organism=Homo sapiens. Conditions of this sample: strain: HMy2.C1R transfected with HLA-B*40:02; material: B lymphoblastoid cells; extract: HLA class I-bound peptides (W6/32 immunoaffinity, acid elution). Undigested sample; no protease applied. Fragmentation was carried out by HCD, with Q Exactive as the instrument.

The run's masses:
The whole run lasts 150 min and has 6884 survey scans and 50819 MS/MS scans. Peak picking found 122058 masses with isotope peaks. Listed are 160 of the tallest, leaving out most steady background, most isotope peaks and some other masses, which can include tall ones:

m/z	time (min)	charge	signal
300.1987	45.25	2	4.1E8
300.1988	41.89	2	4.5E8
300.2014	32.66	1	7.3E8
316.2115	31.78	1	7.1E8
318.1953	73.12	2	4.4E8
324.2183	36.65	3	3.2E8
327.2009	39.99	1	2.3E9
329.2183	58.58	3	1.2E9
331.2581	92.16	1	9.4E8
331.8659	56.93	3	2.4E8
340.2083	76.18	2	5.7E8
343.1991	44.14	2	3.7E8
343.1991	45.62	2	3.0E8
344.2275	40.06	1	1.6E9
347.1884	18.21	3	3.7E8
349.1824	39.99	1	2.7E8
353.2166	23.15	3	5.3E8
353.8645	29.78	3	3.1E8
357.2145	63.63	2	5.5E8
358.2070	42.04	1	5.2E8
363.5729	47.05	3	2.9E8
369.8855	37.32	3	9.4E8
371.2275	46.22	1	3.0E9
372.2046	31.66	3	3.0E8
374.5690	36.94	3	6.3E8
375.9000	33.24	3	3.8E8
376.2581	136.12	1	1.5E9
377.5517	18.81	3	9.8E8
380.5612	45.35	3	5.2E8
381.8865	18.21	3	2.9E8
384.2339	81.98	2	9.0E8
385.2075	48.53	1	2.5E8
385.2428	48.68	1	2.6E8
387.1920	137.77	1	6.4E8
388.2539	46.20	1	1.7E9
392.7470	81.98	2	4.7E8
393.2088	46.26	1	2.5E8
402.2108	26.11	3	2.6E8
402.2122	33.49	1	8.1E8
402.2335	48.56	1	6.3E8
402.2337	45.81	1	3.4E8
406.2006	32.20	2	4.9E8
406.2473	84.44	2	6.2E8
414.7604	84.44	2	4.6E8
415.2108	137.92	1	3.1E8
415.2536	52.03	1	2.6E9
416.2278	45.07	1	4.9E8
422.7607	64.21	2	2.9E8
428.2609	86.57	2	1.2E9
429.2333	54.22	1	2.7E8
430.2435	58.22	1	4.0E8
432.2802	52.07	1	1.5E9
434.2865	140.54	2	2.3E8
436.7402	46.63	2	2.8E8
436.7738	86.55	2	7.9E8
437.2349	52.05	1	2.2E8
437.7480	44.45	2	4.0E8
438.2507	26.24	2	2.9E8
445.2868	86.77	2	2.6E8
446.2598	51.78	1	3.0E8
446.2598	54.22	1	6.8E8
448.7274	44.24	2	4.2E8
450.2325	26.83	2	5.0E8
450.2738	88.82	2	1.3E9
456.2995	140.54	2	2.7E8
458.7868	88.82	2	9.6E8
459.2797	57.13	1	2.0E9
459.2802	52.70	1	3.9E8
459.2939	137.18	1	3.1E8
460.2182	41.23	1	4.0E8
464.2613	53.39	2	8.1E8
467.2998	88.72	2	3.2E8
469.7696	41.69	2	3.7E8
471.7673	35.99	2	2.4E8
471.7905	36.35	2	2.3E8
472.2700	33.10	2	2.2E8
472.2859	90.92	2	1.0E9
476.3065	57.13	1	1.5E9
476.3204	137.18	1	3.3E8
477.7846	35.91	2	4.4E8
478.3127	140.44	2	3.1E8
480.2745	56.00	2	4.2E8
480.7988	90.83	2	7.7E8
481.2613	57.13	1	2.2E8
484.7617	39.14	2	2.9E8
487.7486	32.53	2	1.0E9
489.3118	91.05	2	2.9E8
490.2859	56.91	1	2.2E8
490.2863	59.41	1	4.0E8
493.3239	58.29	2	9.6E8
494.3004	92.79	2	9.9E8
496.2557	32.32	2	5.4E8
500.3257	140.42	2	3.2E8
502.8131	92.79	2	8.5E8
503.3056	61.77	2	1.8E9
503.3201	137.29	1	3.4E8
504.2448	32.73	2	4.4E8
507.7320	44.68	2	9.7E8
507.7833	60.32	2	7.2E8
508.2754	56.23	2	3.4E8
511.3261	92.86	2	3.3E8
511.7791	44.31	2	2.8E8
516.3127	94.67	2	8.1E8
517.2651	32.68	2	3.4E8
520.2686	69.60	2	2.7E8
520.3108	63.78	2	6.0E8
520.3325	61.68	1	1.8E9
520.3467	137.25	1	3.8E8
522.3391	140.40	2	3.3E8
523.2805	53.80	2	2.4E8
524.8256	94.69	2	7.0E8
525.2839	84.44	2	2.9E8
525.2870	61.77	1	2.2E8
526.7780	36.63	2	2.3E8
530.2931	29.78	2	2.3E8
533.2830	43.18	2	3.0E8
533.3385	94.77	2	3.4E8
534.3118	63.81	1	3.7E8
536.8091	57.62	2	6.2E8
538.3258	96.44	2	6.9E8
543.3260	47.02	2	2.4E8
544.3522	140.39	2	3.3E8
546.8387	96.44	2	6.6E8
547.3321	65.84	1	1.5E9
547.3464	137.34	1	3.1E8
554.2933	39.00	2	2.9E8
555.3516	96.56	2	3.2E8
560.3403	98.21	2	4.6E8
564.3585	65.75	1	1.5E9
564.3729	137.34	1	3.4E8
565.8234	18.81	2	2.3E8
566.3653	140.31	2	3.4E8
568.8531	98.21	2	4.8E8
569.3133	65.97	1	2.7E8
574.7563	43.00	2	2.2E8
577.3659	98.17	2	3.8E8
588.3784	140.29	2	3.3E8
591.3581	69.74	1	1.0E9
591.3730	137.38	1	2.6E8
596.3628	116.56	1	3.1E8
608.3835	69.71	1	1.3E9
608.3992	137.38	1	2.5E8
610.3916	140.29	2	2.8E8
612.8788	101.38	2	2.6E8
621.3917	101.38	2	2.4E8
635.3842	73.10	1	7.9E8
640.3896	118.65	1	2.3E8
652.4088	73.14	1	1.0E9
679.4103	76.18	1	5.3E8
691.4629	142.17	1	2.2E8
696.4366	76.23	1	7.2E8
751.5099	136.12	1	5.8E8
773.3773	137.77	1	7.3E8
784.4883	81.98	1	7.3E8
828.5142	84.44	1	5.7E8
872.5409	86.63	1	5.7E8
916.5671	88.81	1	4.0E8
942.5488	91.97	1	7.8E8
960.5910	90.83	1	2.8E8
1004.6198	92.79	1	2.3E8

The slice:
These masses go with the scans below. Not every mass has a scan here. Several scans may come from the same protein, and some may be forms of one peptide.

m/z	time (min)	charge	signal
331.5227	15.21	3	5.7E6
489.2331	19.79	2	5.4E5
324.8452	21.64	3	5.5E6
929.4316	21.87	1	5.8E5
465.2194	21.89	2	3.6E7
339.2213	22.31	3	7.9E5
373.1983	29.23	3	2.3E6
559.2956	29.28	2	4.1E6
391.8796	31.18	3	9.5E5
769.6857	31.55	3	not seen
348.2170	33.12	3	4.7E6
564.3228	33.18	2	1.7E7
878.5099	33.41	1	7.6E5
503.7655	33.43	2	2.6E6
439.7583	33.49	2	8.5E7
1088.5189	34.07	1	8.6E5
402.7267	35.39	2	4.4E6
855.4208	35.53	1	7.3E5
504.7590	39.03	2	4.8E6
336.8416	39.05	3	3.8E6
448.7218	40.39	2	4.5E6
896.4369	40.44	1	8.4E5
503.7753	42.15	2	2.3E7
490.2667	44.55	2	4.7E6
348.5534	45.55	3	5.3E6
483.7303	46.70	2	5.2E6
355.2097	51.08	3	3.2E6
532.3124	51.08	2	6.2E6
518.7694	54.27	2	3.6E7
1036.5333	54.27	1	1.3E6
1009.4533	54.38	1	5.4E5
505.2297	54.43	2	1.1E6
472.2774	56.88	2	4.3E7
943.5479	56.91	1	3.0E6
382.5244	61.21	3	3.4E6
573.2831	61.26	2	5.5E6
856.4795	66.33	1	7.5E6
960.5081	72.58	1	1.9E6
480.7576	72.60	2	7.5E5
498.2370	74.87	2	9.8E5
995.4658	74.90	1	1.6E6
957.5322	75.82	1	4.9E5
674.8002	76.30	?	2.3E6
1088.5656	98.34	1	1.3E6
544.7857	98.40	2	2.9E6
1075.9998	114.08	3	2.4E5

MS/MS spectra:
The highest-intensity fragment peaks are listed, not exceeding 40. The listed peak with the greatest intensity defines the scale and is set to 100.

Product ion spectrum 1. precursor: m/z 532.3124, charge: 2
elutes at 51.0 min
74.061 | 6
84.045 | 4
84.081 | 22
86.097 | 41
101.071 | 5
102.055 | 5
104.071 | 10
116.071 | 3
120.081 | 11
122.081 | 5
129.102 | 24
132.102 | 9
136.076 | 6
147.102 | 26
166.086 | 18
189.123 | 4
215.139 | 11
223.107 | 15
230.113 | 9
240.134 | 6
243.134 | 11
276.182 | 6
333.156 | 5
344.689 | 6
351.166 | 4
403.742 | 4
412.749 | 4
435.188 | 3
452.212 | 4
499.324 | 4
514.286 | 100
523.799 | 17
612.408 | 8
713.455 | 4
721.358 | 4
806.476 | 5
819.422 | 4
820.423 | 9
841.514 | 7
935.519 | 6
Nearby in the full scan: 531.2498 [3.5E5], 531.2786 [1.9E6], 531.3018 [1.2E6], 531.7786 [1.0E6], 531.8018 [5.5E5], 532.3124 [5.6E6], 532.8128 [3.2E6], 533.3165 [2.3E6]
Peaks accounted for:
  74.061 imm T
  84.045 imm E-H2O
  84.081 imm K-NH3
  86.097 imm L/I
  101.071 imm Q
  102.055 imm E
  120.081 imm F
  166.086 y_1
  223.107 y_2
  240.134 b_2-H2O
  333.156 y_3-H2O
  351.166 y_3
  403.742 y_7(2+)
  412.749 b_7-NH3(2+)
  435.188 y_4-NH3
  452.212 y_4
  499.324 b_4
  523.799 precursor-NH3(2+)
  612.408 b_5
  713.455 b_6
  806.476 y_7
  841.514 b_7
  935.519 y_8
Suggested sequence: KEKLLTQGF
Conf.: 99%
Close rivals: nothing close
From: SWI/SNF-related matrix-associated actin-dependent regulator of chromatin subfamily A member 5 (SMARCA5, O60264) (or a close relative)

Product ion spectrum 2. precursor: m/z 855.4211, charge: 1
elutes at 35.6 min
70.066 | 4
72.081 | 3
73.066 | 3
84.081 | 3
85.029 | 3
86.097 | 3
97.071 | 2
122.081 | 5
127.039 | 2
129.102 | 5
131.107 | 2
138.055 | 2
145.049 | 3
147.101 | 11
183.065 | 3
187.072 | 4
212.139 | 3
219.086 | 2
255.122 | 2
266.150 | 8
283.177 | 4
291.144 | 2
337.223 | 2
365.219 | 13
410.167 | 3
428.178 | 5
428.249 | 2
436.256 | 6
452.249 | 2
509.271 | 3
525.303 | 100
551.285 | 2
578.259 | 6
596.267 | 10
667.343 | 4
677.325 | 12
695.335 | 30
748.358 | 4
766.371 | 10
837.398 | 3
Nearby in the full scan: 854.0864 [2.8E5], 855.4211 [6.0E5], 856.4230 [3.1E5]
Peaks accounted for:
  70.066 imm P
  72.081 imm V
  187.072 b_2
  266.150 internal-PPA
  365.219 internal-PPAV
  410.167 b_5-H2O
  428.178 b_5
  428.249 y_5
  436.256 internal-PPAVA
  525.303 y_6
  578.259 b_7-H2O
  596.267 b_7
  667.343 a_8
  677.325 b_8-H2O
  695.335 b_8
  748.358 b_9-H2O
  766.371 b_9
Suggested sequence: GEGSPPAVAA
Conf.: 99%
Close rivals: nothing close
From: Ankyrin repeat domain-containing protein 17 (ANKRD17, O75179)

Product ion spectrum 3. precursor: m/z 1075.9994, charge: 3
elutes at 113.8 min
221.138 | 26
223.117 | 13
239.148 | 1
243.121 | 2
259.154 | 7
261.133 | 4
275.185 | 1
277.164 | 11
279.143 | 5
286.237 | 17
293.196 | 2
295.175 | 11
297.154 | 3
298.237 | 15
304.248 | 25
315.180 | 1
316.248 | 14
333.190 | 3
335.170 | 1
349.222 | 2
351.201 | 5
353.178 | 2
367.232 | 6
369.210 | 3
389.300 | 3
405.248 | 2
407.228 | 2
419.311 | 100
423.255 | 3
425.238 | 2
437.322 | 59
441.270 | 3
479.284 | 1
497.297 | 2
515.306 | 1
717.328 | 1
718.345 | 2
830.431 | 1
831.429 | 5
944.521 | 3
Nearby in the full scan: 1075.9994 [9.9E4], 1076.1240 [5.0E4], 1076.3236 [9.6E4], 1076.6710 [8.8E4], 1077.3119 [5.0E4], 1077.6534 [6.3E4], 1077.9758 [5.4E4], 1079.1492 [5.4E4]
Peaks accounted for: -
Suggested sequence: no reliable match

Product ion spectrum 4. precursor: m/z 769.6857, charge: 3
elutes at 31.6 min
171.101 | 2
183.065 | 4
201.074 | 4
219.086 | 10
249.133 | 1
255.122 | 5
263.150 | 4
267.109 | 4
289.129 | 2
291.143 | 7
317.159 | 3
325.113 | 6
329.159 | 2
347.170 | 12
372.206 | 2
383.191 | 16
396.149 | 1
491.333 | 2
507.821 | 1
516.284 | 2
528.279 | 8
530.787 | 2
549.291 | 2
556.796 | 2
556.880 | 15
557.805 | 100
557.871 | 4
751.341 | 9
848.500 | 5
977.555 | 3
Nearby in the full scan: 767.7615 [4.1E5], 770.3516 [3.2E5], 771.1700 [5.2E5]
Peaks accounted for: -
Suggested sequence: unknown

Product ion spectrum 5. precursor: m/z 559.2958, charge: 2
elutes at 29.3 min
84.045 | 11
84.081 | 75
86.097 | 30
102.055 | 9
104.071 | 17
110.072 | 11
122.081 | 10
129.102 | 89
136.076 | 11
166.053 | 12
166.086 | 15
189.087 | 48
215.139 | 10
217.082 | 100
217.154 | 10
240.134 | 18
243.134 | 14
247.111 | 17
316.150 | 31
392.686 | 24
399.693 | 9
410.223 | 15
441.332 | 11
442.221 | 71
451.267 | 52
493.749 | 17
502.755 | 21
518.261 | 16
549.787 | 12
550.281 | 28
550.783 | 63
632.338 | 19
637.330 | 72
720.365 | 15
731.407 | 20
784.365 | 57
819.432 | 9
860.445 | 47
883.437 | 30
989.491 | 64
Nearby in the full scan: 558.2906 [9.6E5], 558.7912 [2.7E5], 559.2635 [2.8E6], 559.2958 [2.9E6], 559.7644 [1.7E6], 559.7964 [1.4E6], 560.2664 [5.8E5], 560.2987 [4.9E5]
Peaks accounted for:
  84.045 imm E-H2O
  84.081 imm K-NH3
  86.097 imm L/I
  102.055 imm E
  240.134 b_2-H2O
  243.134 y_2-H2O
  316.150 internal-EVS
  493.749 b_8(2+)
  550.783 precursor-NH3(2+)
  632.338 y_5
  731.407 y_6
  860.445 y_7
  989.491 y_8
Suggested sequence: KEEVSRQEL
Conf.: 99%
Close rivals: nothing close
From: Transcriptional adapter 3 (TADA3, O75528)

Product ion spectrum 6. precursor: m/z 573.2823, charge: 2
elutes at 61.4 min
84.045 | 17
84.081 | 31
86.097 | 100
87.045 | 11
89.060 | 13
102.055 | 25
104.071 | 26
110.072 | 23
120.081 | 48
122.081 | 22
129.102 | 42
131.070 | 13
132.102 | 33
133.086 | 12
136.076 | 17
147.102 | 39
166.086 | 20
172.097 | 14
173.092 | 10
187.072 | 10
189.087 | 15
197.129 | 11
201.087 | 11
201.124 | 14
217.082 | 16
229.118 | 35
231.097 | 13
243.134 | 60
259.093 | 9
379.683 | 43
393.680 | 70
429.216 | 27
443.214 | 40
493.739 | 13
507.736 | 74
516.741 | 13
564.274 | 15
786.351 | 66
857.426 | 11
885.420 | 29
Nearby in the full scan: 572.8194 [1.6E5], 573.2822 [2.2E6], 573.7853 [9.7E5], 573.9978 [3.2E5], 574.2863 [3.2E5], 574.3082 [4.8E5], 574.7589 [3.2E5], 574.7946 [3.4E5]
Peaks accounted for:
  84.045 imm E-H2O
  86.097 imm L/I
  102.055 imm E
  110.072 imm H
  120.081 imm F
  132.102 y_1
  189.087 a_2
  201.124 internal-VE-CO
  217.082 b_2
  229.118 internal-VE
  231.097 internal-EE-CO
  243.134 y_2-H2O
  259.093 internal-EE
  393.680 b_6(2+)
  443.214 b_7(2+)
  507.736 b_8(2+)
  564.274 precursor-H2O(2+)
  786.351 b_6
  857.426 a_7
  885.420 b_7
Suggested sequence: SEERFHVEL
Conf.: 98%
Close rivals: nothing close
From: Inositol hexakisphosphate and diphosphoinositol-pentakisphosphate kinase 2 (PPIP5K2, O43314) (or a close relative)

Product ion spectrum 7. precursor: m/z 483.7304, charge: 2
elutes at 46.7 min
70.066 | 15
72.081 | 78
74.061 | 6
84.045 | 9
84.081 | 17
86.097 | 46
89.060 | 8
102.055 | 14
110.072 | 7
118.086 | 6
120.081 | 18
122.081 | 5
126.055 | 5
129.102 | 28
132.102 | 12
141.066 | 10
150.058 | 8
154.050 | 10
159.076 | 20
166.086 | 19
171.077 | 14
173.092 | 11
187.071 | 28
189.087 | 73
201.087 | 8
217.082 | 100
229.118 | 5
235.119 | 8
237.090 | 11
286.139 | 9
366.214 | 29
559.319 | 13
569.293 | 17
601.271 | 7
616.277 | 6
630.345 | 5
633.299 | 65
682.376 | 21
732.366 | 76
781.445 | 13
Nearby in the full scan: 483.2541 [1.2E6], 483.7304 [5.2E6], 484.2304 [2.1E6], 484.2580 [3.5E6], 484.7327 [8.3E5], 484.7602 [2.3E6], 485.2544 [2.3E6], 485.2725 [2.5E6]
Peaks accounted for: -
Suggested sequence: unassigned

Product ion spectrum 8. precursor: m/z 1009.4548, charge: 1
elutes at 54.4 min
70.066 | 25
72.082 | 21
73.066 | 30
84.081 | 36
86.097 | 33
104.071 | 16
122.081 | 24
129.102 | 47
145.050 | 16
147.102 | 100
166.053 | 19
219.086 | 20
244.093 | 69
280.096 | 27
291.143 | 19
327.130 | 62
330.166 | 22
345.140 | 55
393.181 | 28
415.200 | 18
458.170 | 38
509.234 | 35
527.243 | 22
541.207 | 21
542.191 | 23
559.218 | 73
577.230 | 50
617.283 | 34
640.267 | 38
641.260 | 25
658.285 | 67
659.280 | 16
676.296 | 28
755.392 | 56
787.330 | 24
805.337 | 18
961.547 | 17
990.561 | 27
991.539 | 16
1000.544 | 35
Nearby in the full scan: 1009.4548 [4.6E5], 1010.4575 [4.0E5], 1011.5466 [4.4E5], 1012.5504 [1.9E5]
Peaks accounted for:
  72.082 imm V
  244.093 b_2
  330.166 internal-TVE
  345.140 b_3
  458.170 b_4-H2O
  559.218 b_5-H2O
  577.230 b_5
  658.285 b_6-H2O
  676.296 b_6
  787.330 b_7-H2O
  805.337 b_7
Suggested sequence: NETMTVESV
Conf.: 99%
Close rivals: nothing close
From: Proteasome subunit alpha type-5 (PSMA5, P28066)

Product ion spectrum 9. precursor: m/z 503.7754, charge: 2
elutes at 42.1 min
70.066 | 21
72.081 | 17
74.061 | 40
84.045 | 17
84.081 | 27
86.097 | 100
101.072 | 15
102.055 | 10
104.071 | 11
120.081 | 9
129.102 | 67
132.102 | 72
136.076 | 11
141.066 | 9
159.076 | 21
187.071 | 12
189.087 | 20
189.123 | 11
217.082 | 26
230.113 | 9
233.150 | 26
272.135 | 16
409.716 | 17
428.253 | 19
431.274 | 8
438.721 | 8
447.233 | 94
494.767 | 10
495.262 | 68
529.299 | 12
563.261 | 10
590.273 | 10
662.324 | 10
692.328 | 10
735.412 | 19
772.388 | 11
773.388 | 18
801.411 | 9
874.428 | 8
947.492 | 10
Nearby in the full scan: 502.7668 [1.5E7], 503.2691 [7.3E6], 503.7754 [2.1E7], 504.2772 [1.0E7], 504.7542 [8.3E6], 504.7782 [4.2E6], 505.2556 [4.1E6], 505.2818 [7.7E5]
Peaks accounted for:
  72.081 imm V
  84.045 imm Q-NH3
  86.097 imm L/I
  101.072 imm Q
  132.102 y_1
  136.076 imm Y
  189.123 y_2
  272.135 b_2
  409.716 b_6(2+)
  494.767 precursor-H2O(2+)
  495.262 precursor-NH3(2+)
  563.261 b_4
  662.324 b_5
  735.412 y_6
  801.411 b_6-NH3
Suggested sequence: RDYQVRGL
Conf.: 98%
Close rivals: nothing close
From: SWI/SNF-related matrix-associated actin-dependent regulator of chromatin subfamily A member 5 (SMARCA5, O60264)

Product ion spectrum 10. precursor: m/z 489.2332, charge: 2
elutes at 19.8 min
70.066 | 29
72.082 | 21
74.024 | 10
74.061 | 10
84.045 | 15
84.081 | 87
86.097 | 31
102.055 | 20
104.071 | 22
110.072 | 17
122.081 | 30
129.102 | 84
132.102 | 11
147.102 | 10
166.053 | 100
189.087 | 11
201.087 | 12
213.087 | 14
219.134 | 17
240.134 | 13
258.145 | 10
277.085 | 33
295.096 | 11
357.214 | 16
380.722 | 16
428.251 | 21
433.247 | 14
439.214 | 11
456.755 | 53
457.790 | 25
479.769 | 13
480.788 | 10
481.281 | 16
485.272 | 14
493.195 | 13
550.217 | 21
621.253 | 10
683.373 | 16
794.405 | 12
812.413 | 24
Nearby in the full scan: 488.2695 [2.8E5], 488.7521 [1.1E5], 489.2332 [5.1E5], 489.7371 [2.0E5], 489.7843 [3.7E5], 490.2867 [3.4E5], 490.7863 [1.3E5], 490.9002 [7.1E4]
Peaks accounted for:
  70.066 imm P
  72.082 imm V
  74.061 imm T
  84.045 imm E-H2O
  84.081 imm K-NH3
  102.055 imm E
  166.053 y_1
  240.134 b_2-H2O
  258.145 b_2
  277.085 y_2-H2O
  295.096 y_2
  357.214 b_3
  428.251 b_4
  485.272 b_5
  493.195 y_4
  550.217 y_5
  621.253 y_6
  683.373 b_7
  794.405 b_8-H2O
  812.413 b_8
Suggested sequence: KEVAGPTEM[+15.9949]
Conf.: 99%
Close rivals: nothing close
From: Utrophin (UTRN, P46939)

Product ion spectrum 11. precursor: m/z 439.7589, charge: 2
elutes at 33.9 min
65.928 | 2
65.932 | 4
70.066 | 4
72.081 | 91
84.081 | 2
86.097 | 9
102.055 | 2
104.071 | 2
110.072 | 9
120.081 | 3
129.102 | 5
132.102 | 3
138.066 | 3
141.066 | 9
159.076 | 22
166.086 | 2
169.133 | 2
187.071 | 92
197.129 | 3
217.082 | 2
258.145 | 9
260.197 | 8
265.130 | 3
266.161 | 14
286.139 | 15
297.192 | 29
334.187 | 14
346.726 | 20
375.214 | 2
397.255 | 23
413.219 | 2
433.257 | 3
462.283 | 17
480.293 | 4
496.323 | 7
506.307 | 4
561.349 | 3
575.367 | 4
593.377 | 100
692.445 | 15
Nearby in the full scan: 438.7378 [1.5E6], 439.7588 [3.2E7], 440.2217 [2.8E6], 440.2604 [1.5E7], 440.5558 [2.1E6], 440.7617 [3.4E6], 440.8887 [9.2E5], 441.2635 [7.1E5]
Peaks accounted for:
  70.066 imm P
  72.081 imm V
  84.081 imm K-NH3
  86.097 imm L/I
  102.055 imm E
  110.072 imm H
  132.102 y_1
  159.076 a_2
  169.133 internal-VP-CO
  187.071 b_2
  197.129 internal-VP
  258.145 a_3
  260.197 y_2
  266.161 internal-HK
  286.139 b_3
  297.192 y_5(2+)
  334.187 internal-PVH
  346.726 y_6(2+)
  397.255 y_3
  433.257 internal-VPVH
  462.283 internal-PVHK
  496.323 y_4
  593.377 y_5
  692.445 y_6
Suggested sequence: GEVPVHKL
Conf.: 99%
Close rivals: nothing close
From: Protein lin-7 homolog A (LIN7A, O14910)

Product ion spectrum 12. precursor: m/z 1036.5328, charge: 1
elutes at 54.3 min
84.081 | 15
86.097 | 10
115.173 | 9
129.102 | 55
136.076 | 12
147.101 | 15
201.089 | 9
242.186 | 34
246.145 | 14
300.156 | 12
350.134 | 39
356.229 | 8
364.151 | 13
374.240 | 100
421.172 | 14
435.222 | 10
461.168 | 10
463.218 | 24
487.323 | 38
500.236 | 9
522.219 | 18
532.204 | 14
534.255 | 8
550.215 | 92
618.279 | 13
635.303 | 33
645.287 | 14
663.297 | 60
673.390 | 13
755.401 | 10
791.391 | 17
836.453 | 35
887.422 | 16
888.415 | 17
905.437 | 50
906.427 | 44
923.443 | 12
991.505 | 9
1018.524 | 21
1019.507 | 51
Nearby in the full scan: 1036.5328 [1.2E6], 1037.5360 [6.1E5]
Peaks accounted for:
  84.081 imm K-NH3
  86.097 imm L/I
  136.076 imm Y
  201.089 b_2
  242.186 internal-IK
  246.145 y_2
  300.156 internal-GEI
  350.134 internal-EYG
  356.229 y_3-H2O
  364.151 b_3
  374.240 y_3
  421.172 b_4
  463.218 internal-YGEI
  487.323 y_4
  522.219 a_5
  532.204 b_5-H2O
  550.215 b_5
  635.303 a_6
  645.287 b_6-H2O
  663.297 b_6
  673.390 y_6
  791.391 b_7
  836.453 y_7
  887.422 b_8-H2O
  888.415 b_8-NH3
  905.437 b_8
  1018.524 precursor-H2O
  1019.507 precursor-NH3
Suggested sequence: AEYGEIKNI
Conf.: 99%
Close rivals: nothing close
From: RNA-binding protein 8A (RBM8A, Q9Y5S9)

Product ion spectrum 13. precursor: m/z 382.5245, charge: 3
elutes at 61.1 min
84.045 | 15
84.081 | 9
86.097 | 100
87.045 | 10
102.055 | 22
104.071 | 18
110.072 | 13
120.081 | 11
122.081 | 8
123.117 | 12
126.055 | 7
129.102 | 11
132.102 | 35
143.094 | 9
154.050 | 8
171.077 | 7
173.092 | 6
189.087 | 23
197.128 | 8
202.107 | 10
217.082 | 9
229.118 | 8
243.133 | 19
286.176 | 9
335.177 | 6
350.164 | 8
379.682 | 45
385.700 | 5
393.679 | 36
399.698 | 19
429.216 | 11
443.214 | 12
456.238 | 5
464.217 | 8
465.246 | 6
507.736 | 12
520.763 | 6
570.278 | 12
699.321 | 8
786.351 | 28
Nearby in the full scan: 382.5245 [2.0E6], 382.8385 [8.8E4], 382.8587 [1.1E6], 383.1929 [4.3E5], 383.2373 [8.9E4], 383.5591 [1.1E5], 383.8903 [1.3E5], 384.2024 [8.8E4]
The same neutral mass as scan 6, in a different charge state and at about the same time. Shared peaks include scan 6's b_2, b_6, b_6(2+), b_7(2+), b_8(2+) and y_1.
Peaks accounted for:
  84.045 imm E-H2O
  86.097 imm L/I
  102.055 imm E
  110.072 imm H
  120.081 imm F
  132.102 y_1
  189.087 a_2
  217.082 b_2
  229.118 internal-VE
  243.133 y_2-H2O
  393.679 b_6(2+)
  443.214 b_7(2+)
  456.238 y_7-H2O(2+)
  465.246 y_7(2+)
  507.736 b_8(2+)
  520.763 y_8-H2O(2+)
  570.278 internal-ERFH
  786.351 b_6
Suggested sequence: SEERFHVEL
Conf.: 95%
Close rivals: nothing close
From: Inositol hexakisphosphate and diphosphoinositol-pentakisphosphate kinase 2 (PPIP5K2, O43314) (or a close relative)

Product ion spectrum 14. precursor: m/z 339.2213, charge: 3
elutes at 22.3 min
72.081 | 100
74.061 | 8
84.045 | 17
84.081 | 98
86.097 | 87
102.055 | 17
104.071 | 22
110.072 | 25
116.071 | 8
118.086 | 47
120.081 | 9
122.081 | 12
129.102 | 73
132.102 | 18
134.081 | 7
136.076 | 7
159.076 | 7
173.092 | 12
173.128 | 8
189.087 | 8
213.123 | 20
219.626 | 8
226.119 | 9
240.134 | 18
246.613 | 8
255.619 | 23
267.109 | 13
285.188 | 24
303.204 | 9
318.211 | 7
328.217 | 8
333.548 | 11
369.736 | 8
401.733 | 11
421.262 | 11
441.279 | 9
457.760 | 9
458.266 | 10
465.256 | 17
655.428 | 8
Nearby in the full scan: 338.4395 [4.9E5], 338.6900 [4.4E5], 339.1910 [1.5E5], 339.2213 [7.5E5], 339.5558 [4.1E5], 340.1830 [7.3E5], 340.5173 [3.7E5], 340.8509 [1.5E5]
Peaks accounted for:
  72.081 imm V
  74.061 imm T
  84.045 imm E-H2O
  84.081 imm K-NH3
  86.097 imm L/I
  102.055 imm E
  118.086 y_1
  240.134 b_2-H2O
  333.548 precursor-NH3(3+)
  441.279 b_8-NH3(2+)
Suggested sequence: KEKAIKTVV
Conf.: 60%
Close rivals: something unlisted, probability 40%
From: Coiled-coil domain-containing protein 93 (CCDC93, Q567U6), if the peptide is right

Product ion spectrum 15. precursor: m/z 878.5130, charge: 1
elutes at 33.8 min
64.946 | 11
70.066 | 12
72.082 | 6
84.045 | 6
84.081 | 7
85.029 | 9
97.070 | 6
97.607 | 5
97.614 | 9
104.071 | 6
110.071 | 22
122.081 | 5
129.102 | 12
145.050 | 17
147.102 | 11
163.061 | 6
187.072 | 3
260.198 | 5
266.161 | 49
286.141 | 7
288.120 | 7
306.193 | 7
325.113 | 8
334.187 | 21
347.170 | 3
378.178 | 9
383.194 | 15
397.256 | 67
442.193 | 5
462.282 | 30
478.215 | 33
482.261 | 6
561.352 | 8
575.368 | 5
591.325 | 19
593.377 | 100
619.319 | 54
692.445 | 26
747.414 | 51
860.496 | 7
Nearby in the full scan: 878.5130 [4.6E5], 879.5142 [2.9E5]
Same neutral mass as scan 11, in a different charge state and at about the same time. Shared peaks include scan 11's b_2, b_3, y_2, y_3, y_5 and y_6.
Peaks accounted for:
  70.066 imm P
  72.082 imm V
  84.045 imm E-H2O
  84.081 imm K-NH3
  110.071 imm H
  187.072 b_2
  260.198 y_2
  266.161 internal-HK
  286.141 b_3
  334.187 internal-PVH
  383.194 b_4
  397.256 y_3
  462.282 internal-PVHK
  482.261 b_5
  591.325 a_6
  593.377 y_5
  619.319 b_6
  692.445 y_6
  747.414 b_7
  860.496 precursor-H2O
Suggested sequence: GEVPVHKL
Conf.: 99%
Close rivals: nothing close
From: Protein lin-7 homolog A (LIN7A, O14910)

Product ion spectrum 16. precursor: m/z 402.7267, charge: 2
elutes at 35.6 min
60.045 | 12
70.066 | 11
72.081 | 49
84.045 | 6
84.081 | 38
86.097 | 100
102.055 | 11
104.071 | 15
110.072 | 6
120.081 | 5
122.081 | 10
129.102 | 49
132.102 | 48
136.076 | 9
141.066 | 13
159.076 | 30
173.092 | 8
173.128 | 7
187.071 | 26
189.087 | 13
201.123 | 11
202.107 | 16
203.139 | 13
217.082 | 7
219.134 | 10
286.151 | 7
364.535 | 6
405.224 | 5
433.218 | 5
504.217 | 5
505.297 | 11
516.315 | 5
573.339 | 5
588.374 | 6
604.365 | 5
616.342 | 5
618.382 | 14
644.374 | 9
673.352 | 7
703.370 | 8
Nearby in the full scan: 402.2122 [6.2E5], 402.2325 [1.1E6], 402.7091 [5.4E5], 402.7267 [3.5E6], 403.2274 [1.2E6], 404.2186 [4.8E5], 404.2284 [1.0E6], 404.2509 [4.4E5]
Peaks accounted for:
  60.045 imm S
  84.045 imm E-H2O
  84.081 imm K-NH3
  86.097 imm L/I
  102.055 imm E
  132.102 y_1
  159.076 a_2
  187.071 b_2
  201.123 y_2-H2O
  219.134 y_2
  505.297 y_5
  618.382 y_6
  673.352 b_7
Suggested sequence: GEIKSASL
Conf.: 95%
Close rivals: nothing close
From: Protein hinderin (KIAA1328, Q86T90)

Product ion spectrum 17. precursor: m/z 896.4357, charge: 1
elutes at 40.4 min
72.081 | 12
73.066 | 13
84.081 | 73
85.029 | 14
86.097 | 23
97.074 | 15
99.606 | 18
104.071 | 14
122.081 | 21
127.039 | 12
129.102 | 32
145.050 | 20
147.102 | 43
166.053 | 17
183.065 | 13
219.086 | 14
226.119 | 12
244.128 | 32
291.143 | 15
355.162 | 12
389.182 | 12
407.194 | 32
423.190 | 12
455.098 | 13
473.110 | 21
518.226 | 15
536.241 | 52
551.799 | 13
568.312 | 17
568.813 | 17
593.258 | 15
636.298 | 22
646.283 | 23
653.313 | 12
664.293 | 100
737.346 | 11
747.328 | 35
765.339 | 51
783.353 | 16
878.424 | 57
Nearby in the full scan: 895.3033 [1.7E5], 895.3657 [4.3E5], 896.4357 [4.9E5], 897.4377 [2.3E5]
Peaks accounted for:
  84.081 imm K-NH3
  86.097 imm L/I
  244.128 b_2
  407.194 b_3
  518.226 b_4-H2O
  536.241 b_4
  593.258 b_5
  636.298 a_6
  646.283 b_6-H2O
  653.313 y_6
  664.293 b_6
  737.346 a_7
  747.328 b_7-H2O
  765.339 b_7
  878.424 precursor-H2O
Suggested sequence: KDYEGATL
Conf.: 99%
Close rivals: nothing close
From: Histone acetyltransferase KAT2A (KAT2A, Q92830) (or a close relative)

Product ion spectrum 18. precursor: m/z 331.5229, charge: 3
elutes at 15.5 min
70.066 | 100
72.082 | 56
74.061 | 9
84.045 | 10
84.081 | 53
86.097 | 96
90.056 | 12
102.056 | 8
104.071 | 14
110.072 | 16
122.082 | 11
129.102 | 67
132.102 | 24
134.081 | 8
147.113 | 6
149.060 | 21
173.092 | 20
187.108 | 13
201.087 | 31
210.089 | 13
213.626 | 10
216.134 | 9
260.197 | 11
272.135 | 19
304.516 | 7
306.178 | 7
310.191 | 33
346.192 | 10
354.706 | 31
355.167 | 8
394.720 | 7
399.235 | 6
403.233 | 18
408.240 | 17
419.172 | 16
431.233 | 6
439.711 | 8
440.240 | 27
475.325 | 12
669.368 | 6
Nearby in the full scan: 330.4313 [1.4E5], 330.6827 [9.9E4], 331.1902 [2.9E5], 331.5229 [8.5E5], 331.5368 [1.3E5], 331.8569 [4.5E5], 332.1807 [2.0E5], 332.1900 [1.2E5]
Peaks accounted for:
  72.082 imm V
  84.081 imm K-NH3
  86.097 imm L/I
  132.102 y_1
  201.087 b_3-H2O(2+)
  210.089 b_3(2+)
  260.197 y_2
  272.135 b_2
  310.191 precursor-CH4SO(3+)
  419.172 b_3
  431.233 b_7(2+)
  475.325 y_4
  669.368 b_6-CH4SO
Suggested sequence: RDM[+15.9949]VSKKL
Conf.: 99%
Close rivals: nothing close
From: Neutrophil cytosol factor 2 (NCF2, P19878)

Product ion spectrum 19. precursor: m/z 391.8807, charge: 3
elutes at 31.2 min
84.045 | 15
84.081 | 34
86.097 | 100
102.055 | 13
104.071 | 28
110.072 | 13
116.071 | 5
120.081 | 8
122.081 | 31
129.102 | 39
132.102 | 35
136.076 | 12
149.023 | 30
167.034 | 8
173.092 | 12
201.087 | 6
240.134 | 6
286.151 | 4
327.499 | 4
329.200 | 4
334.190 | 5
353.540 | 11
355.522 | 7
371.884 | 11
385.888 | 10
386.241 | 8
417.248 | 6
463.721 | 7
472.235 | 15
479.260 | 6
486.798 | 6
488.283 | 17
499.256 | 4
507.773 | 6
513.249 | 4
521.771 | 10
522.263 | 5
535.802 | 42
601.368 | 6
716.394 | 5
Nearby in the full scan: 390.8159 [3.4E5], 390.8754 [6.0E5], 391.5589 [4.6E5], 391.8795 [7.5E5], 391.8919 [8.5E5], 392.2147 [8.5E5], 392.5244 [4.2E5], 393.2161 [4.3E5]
Peaks accounted for:
  84.045 imm E-H2O
  84.081 imm K-NH3
  86.097 imm L/I
  102.055 imm E
  110.072 imm H
  132.102 y_1
  136.076 imm Y
  240.134 b_2-H2O
  386.241 b_3
  463.721 b_7-NH3(2+)
  472.235 b_7(2+)
  513.249 b_8-NH3(2+)
  521.771 b_8(2+)
Suggested sequence: KEKEHYQVL
Conf.: 90%
Close rivals: nothing close
From: Kinectin (KTN1, Q86UP2)

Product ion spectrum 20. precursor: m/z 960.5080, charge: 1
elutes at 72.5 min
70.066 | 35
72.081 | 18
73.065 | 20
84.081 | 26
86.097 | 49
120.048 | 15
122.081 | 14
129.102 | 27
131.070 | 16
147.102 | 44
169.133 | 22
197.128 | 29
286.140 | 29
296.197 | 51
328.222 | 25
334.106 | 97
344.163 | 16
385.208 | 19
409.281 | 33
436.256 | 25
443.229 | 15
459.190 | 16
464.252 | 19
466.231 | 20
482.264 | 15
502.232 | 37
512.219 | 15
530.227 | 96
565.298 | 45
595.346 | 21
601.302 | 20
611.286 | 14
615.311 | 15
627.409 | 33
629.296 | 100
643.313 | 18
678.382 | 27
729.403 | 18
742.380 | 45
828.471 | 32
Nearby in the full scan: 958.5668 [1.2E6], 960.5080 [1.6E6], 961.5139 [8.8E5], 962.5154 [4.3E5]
Peaks accounted for:
  70.066 imm P
  72.081 imm V
  86.097 imm L/I
  169.133 internal-PV-CO
  197.128 internal-PV
  296.197 internal-PVV
  334.106 b_3
  344.163 internal-M[+15.9949]PV
  409.281 internal-PVVI
  443.229 internal-M[+15.9949]PVV
  459.190 internal-DM[+15.9949]PV
  466.231 b_5-CH4SO
  502.232 a_5
  512.219 b_5-H2O
  530.227 b_5
  565.298 b_6-CH4SO
  601.302 a_6
  611.286 b_6-H2O
  627.409 y_6
  629.296 b_6
  678.382 b_7-CH4SO
  742.380 b_7
Suggested sequence: ADM[+15.9949]PVVITV
Conf.: 99%
Close rivals: nothing close
From: NAD(P) transhydrogenase, mitochondrial (NNT, Q13423)

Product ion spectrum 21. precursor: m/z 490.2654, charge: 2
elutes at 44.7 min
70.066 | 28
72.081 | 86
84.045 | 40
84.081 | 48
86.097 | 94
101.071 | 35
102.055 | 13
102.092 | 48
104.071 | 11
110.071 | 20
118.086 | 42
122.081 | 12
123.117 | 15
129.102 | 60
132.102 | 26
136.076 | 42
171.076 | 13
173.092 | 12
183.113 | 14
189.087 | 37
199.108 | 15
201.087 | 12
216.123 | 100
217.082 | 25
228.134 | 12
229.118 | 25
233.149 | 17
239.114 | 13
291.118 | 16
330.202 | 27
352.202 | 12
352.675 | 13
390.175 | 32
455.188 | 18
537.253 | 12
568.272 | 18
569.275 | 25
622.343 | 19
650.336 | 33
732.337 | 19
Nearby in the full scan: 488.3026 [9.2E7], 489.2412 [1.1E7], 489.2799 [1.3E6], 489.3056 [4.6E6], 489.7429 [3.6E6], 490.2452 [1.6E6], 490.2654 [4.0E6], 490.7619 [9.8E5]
Peaks accounted for: -
Suggested sequence: unassigned

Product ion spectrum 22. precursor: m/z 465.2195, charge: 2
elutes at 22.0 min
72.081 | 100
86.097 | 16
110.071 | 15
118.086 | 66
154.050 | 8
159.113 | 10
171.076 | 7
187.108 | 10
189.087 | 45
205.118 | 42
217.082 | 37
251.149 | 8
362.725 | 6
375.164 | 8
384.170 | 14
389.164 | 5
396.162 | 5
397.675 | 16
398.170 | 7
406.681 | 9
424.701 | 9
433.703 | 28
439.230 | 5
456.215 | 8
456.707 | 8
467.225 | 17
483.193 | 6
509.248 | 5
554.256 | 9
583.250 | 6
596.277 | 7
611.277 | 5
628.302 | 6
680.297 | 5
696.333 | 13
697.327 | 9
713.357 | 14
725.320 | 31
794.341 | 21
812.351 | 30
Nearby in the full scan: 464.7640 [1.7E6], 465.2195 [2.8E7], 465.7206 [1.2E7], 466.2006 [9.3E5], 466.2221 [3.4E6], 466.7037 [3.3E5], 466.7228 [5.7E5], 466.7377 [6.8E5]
Peaks accounted for:
  72.081 imm V
  86.097 imm L/I
  110.071 imm H
  118.086 y_1
  187.108 y_2-H2O
  189.087 a_2
  205.118 y_2
  217.082 b_2
  251.149 internal-IH
  396.162 internal-HSGN
  397.675 b_8-H2O(2+)
  398.170 b_8-NH3(2+)
  406.681 b_8(2+)
  439.230 a_4
  456.215 precursor-H2O(2+)
  456.707 precursor-NH3(2+)
  467.225 b_4
  554.256 b_5
  583.250 y_6-NH3
  611.277 b_6
  696.333 y_7-NH3
  697.327 a_7
  713.357 y_7
  725.320 b_7
  794.341 b_8-H2O
  812.351 b_8
Suggested sequence: SEIHSGNSV
Conf.: 99%
Close rivals: nothing close
From: B-cell receptor CD22 (CD22, P20273)

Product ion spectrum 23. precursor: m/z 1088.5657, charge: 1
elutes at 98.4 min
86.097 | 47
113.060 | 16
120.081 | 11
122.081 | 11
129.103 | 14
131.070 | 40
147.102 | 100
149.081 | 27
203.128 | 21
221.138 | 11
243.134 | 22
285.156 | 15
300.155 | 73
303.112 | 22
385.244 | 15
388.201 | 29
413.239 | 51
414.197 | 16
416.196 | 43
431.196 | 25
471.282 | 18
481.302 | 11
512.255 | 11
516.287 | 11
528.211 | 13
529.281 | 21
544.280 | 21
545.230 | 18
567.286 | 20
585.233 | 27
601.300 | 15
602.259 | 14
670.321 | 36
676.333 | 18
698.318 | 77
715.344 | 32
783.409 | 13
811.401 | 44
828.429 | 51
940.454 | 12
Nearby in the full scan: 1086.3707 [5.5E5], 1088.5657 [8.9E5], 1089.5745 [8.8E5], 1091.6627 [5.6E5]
Peaks accounted for:
  86.097 imm L/I
  243.134 y_2-H2O
  285.156 internal-GNI
  300.155 b_3
  303.112 internal-MGN
  385.244 a_4
  413.239 b_4
  414.197 internal-GNIE
  416.196 internal-IMGN
  516.287 a_5
  544.280 b_5
  601.300 b_6
  676.333 y_6
  698.318 b_7-NH3
  715.344 b_7
  811.401 b_8-NH3
  828.429 b_8
Suggested sequence: GEIIMGNIEL
Conf.: 99%
Close rivals: nothing close
From: ATP-dependent RNA helicase DDX3X (DDX3X, O00571) (or a close relative)

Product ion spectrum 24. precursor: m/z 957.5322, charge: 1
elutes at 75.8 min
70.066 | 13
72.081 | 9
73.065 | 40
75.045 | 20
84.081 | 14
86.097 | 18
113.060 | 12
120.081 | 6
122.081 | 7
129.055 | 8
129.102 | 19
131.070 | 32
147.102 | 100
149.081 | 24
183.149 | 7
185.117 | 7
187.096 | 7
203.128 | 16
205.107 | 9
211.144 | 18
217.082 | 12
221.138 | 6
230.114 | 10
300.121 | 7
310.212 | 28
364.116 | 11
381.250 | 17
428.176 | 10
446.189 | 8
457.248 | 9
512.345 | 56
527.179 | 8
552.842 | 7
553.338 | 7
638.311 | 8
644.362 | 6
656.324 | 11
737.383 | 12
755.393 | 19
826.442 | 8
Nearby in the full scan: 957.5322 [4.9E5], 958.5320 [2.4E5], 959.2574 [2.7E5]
Peaks accounted for:
  70.066 imm P
  72.081 imm V
  86.097 imm L/I
  217.082 b_2
  310.212 internal-PLV
  381.250 internal-PLVA
  428.176 b_4-H2O
  446.189 b_4
  512.345 y_5
  638.311 b_6-H2O
  656.324 b_6
  737.383 b_7-H2O
  755.393 b_7
Suggested sequence: SETQPLVAL
Conf.: 90%
Close rivals: nothing close
From: Ras-related protein Rab-28 (RAB28, P51157)

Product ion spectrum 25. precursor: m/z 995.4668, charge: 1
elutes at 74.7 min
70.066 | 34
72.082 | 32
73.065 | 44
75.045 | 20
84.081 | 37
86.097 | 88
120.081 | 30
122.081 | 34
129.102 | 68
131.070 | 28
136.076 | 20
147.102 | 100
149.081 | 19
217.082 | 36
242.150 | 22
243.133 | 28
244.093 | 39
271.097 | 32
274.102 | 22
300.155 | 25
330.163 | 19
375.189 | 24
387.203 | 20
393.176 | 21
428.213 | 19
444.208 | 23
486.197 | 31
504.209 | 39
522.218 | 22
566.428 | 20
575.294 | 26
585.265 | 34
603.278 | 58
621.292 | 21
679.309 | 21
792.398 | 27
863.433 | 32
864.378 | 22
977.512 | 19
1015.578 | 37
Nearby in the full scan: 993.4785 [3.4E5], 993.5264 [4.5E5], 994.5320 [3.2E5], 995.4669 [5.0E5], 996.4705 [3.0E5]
Peaks accounted for:
  72.082 imm V
  86.097 imm L/I
  120.081 imm F
  217.082 b_2
  243.133 y_2-H2O
  274.102 b_3
  375.189 y_3
  444.208 internal-TVNE
  504.209 b_5-H2O
  522.218 b_5
  575.294 y_5
  603.278 b_6-H2O
  621.292 b_6
  864.378 b_8
Suggested sequence: SEGFTVNEI
Conf.: 99%
Close rivals: nothing close
From: Proteasomal ATPase-associated factor 1 (PAAF1, Q9BRP4)

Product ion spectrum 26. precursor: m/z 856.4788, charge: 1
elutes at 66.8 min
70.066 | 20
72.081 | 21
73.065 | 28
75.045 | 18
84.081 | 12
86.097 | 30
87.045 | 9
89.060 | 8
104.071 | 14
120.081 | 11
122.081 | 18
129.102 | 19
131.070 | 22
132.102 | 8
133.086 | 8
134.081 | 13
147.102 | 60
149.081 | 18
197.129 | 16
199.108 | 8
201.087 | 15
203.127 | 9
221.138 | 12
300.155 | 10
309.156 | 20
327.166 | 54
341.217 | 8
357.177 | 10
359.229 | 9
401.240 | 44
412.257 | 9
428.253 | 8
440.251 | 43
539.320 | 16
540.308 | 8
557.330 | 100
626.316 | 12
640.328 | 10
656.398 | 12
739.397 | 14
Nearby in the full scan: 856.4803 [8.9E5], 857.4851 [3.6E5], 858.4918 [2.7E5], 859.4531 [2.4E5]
Peaks accounted for:
  70.066 imm P
  72.081 imm V
  86.097 imm L/I
  201.087 b_2
  300.155 b_3
  309.156 internal-PTQ-H2O
  327.166 internal-PTQ
  341.217 y_3-H2O
  359.229 y_3
  440.251 internal-PTQL
  539.320 y_5-H2O
  540.308 y_5-NH3
  557.330 y_5
  626.316 b_6
  656.398 y_6
  739.397 b_7
Suggested sequence: AEVPTQLV
Conf.: 75%
Close rivals: AEVGVPVSV, probability 20%
From: Copine-1 (CPNE1, Q99829), if the peptide is right

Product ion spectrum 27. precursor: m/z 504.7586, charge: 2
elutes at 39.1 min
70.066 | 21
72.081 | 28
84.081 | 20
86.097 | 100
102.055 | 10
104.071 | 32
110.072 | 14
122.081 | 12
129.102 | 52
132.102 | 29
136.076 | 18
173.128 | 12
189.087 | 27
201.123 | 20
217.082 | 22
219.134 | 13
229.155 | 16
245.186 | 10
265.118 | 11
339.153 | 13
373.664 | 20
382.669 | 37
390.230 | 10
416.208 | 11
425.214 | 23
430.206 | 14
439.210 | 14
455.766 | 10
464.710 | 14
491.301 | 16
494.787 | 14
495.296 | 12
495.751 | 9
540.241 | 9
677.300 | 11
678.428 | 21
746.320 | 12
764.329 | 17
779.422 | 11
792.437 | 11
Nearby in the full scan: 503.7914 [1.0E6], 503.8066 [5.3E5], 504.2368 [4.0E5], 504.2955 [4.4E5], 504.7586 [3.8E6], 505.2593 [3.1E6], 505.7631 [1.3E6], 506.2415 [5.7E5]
Peaks accounted for:
  72.081 imm V
  86.097 imm L/I
  102.055 imm E
  110.072 imm H
  132.102 y_1
  173.128 internal-SL-CO
  189.087 a_2
  201.123 internal-SL
  217.082 b_2
  245.186 y_2
  339.153 b_6(2+)
  373.664 b_7-H2O(2+)
  382.669 b_7(2+)
  430.206 b_8-H2O(2+)
  439.210 b_8(2+)
  495.751 precursor-H2O(2+)
  540.241 b_5
  677.300 b_6
  746.320 b_7-H2O
  764.329 b_7
  792.437 y_7
Suggested sequence: SESHVHSLL
Conf.: 99%
Close rivals: nothing close
From: Inositol hexakisphosphate and diphosphoinositol-pentakisphosphate kinase 2 (PPIP5K2, O43314) (or a close relative)

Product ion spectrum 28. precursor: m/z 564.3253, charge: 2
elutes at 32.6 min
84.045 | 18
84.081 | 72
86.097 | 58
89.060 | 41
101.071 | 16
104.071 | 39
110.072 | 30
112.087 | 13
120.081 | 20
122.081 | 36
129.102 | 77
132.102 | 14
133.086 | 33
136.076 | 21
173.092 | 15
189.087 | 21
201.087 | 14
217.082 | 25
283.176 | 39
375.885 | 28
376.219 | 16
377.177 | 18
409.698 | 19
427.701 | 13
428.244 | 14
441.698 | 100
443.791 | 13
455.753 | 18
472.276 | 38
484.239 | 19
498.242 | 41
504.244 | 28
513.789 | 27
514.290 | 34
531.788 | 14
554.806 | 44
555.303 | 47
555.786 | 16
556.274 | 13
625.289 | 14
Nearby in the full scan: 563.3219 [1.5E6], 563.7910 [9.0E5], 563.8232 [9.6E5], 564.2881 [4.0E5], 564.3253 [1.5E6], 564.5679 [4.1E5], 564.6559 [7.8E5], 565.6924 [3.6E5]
Peaks accounted for: -
Suggested sequence: no reliable match

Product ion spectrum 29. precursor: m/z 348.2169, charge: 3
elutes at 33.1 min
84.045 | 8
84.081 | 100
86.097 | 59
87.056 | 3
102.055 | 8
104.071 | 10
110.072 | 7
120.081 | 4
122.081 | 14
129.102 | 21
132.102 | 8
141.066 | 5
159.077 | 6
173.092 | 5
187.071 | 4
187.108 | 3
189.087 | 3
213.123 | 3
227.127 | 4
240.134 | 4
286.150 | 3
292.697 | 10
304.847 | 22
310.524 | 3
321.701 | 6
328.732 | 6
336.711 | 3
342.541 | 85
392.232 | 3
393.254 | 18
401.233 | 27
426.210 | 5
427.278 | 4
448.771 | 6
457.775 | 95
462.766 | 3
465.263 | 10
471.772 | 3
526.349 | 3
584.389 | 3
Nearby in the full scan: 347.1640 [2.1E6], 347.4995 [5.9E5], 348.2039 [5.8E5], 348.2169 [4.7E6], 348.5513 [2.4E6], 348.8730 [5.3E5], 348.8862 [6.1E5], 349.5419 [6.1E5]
Peaks accounted for:
  84.045 imm E-H2O
  84.081 imm K-NH3
  86.097 imm L/I
  102.055 imm E
  129.102 y_1-H2O
  240.134 b_2-H2O
  336.711 y_5(2+)
  342.541 precursor-NH3(3+)
  392.232 b_6(2+)
  393.254 y_6(2+)
  448.771 b_7(2+)
  457.775 y_7(2+)
  526.349 y_4-H2O
Suggested sequence: KELQRQIK
Conf.: 95%
Close rivals: nothing close
From: A-kinase anchor protein 6 (AKAP6, Q13023)

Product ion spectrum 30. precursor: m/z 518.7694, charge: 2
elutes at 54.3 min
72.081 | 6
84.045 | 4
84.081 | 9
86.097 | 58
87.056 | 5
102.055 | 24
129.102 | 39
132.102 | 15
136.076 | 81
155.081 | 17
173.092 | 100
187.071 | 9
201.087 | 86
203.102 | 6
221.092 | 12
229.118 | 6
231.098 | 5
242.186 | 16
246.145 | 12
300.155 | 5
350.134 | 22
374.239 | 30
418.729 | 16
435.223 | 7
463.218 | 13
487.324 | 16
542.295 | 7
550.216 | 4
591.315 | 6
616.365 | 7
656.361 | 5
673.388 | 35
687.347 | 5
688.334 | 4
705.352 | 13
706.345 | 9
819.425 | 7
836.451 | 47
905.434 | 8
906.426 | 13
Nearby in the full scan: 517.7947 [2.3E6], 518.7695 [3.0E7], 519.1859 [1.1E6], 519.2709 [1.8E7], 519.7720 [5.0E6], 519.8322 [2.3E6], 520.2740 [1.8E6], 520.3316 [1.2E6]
The same neutral mass as scan 12, in a different charge state and at about the same time. Recurring here: scan 12's b_2, b_5, b_8, y_2, y_3, y_4, y_6 and y_7.
Peaks accounted for:
  84.045 imm E-H2O
  84.081 imm K-NH3
  86.097 imm L/I
  87.056 imm N
  102.055 imm E
  132.102 y_1
  136.076 imm Y
  173.092 a_2
  187.071 internal-GE
  201.087 b_2
  221.092 internal-YG
  229.118 y_2-NH3
  242.186 internal-IK
  246.145 y_2
  300.155 internal-GEI
  350.134 internal-EYG
  374.239 y_3
  418.729 y_7(2+)
  463.218 internal-YGEI
  487.324 y_4
  550.216 b_5
  616.365 y_5
  656.361 y_6-NH3
  673.388 y_6
  819.425 y_7-NH3
  836.451 y_7
  905.434 b_8
Suggested sequence: AEYGEIKNI
Conf.: 99%
Close rivals: nothing close
From: RNA-binding protein 8A (RBM8A, Q9Y5S9)

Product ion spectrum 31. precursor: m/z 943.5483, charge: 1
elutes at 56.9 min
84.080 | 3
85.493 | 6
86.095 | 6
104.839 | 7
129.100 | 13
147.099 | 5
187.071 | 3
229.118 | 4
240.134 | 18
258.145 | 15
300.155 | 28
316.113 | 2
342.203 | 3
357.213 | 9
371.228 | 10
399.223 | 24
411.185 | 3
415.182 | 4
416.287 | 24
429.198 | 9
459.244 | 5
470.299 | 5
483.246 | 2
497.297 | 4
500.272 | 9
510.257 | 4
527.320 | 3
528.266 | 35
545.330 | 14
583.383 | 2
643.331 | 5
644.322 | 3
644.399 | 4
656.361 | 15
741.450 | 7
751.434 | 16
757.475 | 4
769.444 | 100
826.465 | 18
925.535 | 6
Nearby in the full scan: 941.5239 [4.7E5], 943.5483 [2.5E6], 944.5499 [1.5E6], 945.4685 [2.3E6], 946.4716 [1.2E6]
Peaks accounted for:
  84.080 imm K-NH3
  86.095 imm L/I
  187.071 b_2
  229.118 internal-VE
  240.134 internal-EK-H2O
  258.145 internal-EK
  300.155 b_3
  342.203 internal-EIV
  357.213 internal-VEK
  371.228 a_4
  399.223 b_4
  416.287 y_4
  470.299 internal-IVEK
  500.272 a_5
  510.257 b_5-H2O
  527.320 y_5-H2O
  528.266 b_5
  545.330 y_5
  644.399 y_6
  656.361 b_6
  741.450 a_7
  751.434 b_7-H2O
  757.475 y_7
  769.444 b_7
  826.465 b_8
  925.535 precursor-H2O
Suggested sequence: GEIVEKIGV
Conf.: 99%
Close rivals: nothing close
From: DNA-directed RNA polymerase III subunit RPC3 (POLR3C, Q9BUI4)

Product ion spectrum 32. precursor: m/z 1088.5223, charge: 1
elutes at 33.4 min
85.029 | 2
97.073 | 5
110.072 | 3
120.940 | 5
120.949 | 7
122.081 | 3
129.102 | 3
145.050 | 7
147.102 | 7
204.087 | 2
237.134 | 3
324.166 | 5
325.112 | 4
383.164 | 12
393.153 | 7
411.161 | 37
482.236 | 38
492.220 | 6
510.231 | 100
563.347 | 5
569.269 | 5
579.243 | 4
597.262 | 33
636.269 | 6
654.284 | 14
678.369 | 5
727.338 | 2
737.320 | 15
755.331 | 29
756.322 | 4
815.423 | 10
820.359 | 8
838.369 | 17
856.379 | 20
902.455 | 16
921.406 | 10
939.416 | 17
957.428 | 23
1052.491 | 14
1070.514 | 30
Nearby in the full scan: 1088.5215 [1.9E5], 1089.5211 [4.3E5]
Peaks accounted for:
  110.072 imm H
  237.134 internal-HV
  324.166 internal-SHV
  383.164 a_4
  411.161 b_4
  482.236 a_5
  492.220 b_5-H2O
  510.231 b_5
  569.269 a_6
  597.262 b_6
  636.269 b_7-H2O
  654.284 b_7
  678.369 y_7
  727.338 a_8
  737.320 b_8-H2O
  755.331 b_8
  815.423 y_8
  838.369 b_9-H2O
  856.379 b_9
  902.455 y_9
  939.416 b_10-H2O
  957.428 b_10
  1070.514 precursor-H2O
Suggested sequence: GESHVSGTTTL
Conf.: 99%
Close rivals: nothing close
From: Ubiquitin carboxyl-terminal hydrolase 22 (USP22, Q9UPT9)

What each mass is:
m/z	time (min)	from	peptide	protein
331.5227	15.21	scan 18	RDM[+15.9949]VSKKL	NCF2
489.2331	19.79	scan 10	KEVAGPTEM[+15.9949]	UTRN
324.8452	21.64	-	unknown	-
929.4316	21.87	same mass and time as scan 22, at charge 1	SEIHSGNSV	CD22
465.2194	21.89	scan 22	SEIHSGNSV	CD22
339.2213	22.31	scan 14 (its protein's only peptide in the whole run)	KEKAIKTVV (uncertain)	CCDC93, if the peptide is right (rests on one peptide)
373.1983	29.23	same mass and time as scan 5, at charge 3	KEEVSRQEL	TADA3
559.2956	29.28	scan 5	KEEVSRQEL	TADA3
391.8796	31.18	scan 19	KEKEHYQVL	KTN1
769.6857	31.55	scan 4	unknown	-
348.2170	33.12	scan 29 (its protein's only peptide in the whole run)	KELQRQIK	AKAP6 (rests on one peptide)
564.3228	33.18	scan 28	unknown	-
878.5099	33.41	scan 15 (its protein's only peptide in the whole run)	GEVPVHKL	LIN7A (rests on one peptide)
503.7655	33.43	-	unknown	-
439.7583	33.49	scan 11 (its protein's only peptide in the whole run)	GEVPVHKL	LIN7A (rests on one peptide)
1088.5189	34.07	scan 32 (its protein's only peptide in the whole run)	GESHVSGTTTL	USP22 (rests on one peptide)
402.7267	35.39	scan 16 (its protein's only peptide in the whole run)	GEIKSASL	KIAA1328 (rests on one peptide)
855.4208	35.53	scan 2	GEGSPPAVAA	ANKRD17
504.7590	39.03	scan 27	SESHVHSLL	PPIP5K2 (or a close relative)
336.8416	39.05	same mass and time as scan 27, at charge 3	SESHVHSLL	PPIP5K2 (or a close relative)
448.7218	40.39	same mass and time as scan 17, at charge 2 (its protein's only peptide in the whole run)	KDYEGATL	KAT2A (or a close relative) (rests on one peptide)
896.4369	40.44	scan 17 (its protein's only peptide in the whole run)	KDYEGATL	KAT2A (or a close relative) (rests on one peptide)
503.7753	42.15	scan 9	RDYQVRGL	SMARCA5
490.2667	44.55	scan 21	unknown	-
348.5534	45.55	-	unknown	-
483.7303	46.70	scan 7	unknown	-
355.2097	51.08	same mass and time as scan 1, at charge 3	KEKLLTQGF	SMARCA5 (or a close relative)
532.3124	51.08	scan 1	KEKLLTQGF	SMARCA5 (or a close relative)
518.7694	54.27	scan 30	AEYGEIKNI	RBM8A
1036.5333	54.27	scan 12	AEYGEIKNI	RBM8A
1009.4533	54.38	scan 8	NETMTVESV	PSMA5
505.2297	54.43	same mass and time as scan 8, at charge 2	NETMTVESV	PSMA5
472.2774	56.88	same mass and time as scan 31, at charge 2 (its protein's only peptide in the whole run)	GEIVEKIGV	POLR3C (rests on one peptide)
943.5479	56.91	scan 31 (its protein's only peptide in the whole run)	GEIVEKIGV	POLR3C (rests on one peptide)
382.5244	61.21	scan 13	SEERFHVEL	PPIP5K2 (or a close relative)
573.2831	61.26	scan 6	SEERFHVEL	PPIP5K2 (or a close relative)
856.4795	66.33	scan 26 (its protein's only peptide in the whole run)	AEVPTQLV (uncertain)	CPNE1, if the peptide is right (rests on one peptide)
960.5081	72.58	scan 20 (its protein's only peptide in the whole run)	ADM[+15.9949]PVVITV	NNT (rests on one peptide)
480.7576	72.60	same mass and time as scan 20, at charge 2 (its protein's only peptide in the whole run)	ADM[+15.9949]PVVITV	NNT (rests on one peptide)
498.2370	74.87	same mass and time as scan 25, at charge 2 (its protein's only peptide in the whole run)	SEGFTVNEI	PAAF1 (rests on one peptide)
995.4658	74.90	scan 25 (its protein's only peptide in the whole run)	SEGFTVNEI	PAAF1 (rests on one peptide)
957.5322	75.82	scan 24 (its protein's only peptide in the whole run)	SETQPLVAL	RAB28 (rests on one peptide)
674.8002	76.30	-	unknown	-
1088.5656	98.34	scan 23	GEIIMGNIEL	DDX3X (or a close relative)
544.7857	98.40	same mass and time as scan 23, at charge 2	GEIIMGNIEL	DDX3X (or a close relative)
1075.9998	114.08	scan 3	unknown	-

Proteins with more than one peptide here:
- Scans 1 and 9: 2 peptides of SWI/SNF-related matrix-associated actin-dependent regulator of chromatin subfamily A member 5 (SMARCA5, O60264). These scans cover residues 181-188 and 834-842 of its 1052 residues. 1 of the peptides could also come from a close relative.
- Scans 6, 13 and 27: 2 peptides of Inositol hexakisphosphate and diphosphoinositol-pentakisphosphate kinase 2 (PPIP5K2, O43314). These scans cover residues 825-833 and 883-891 of its 1243 residues. Each could also come from a close relative.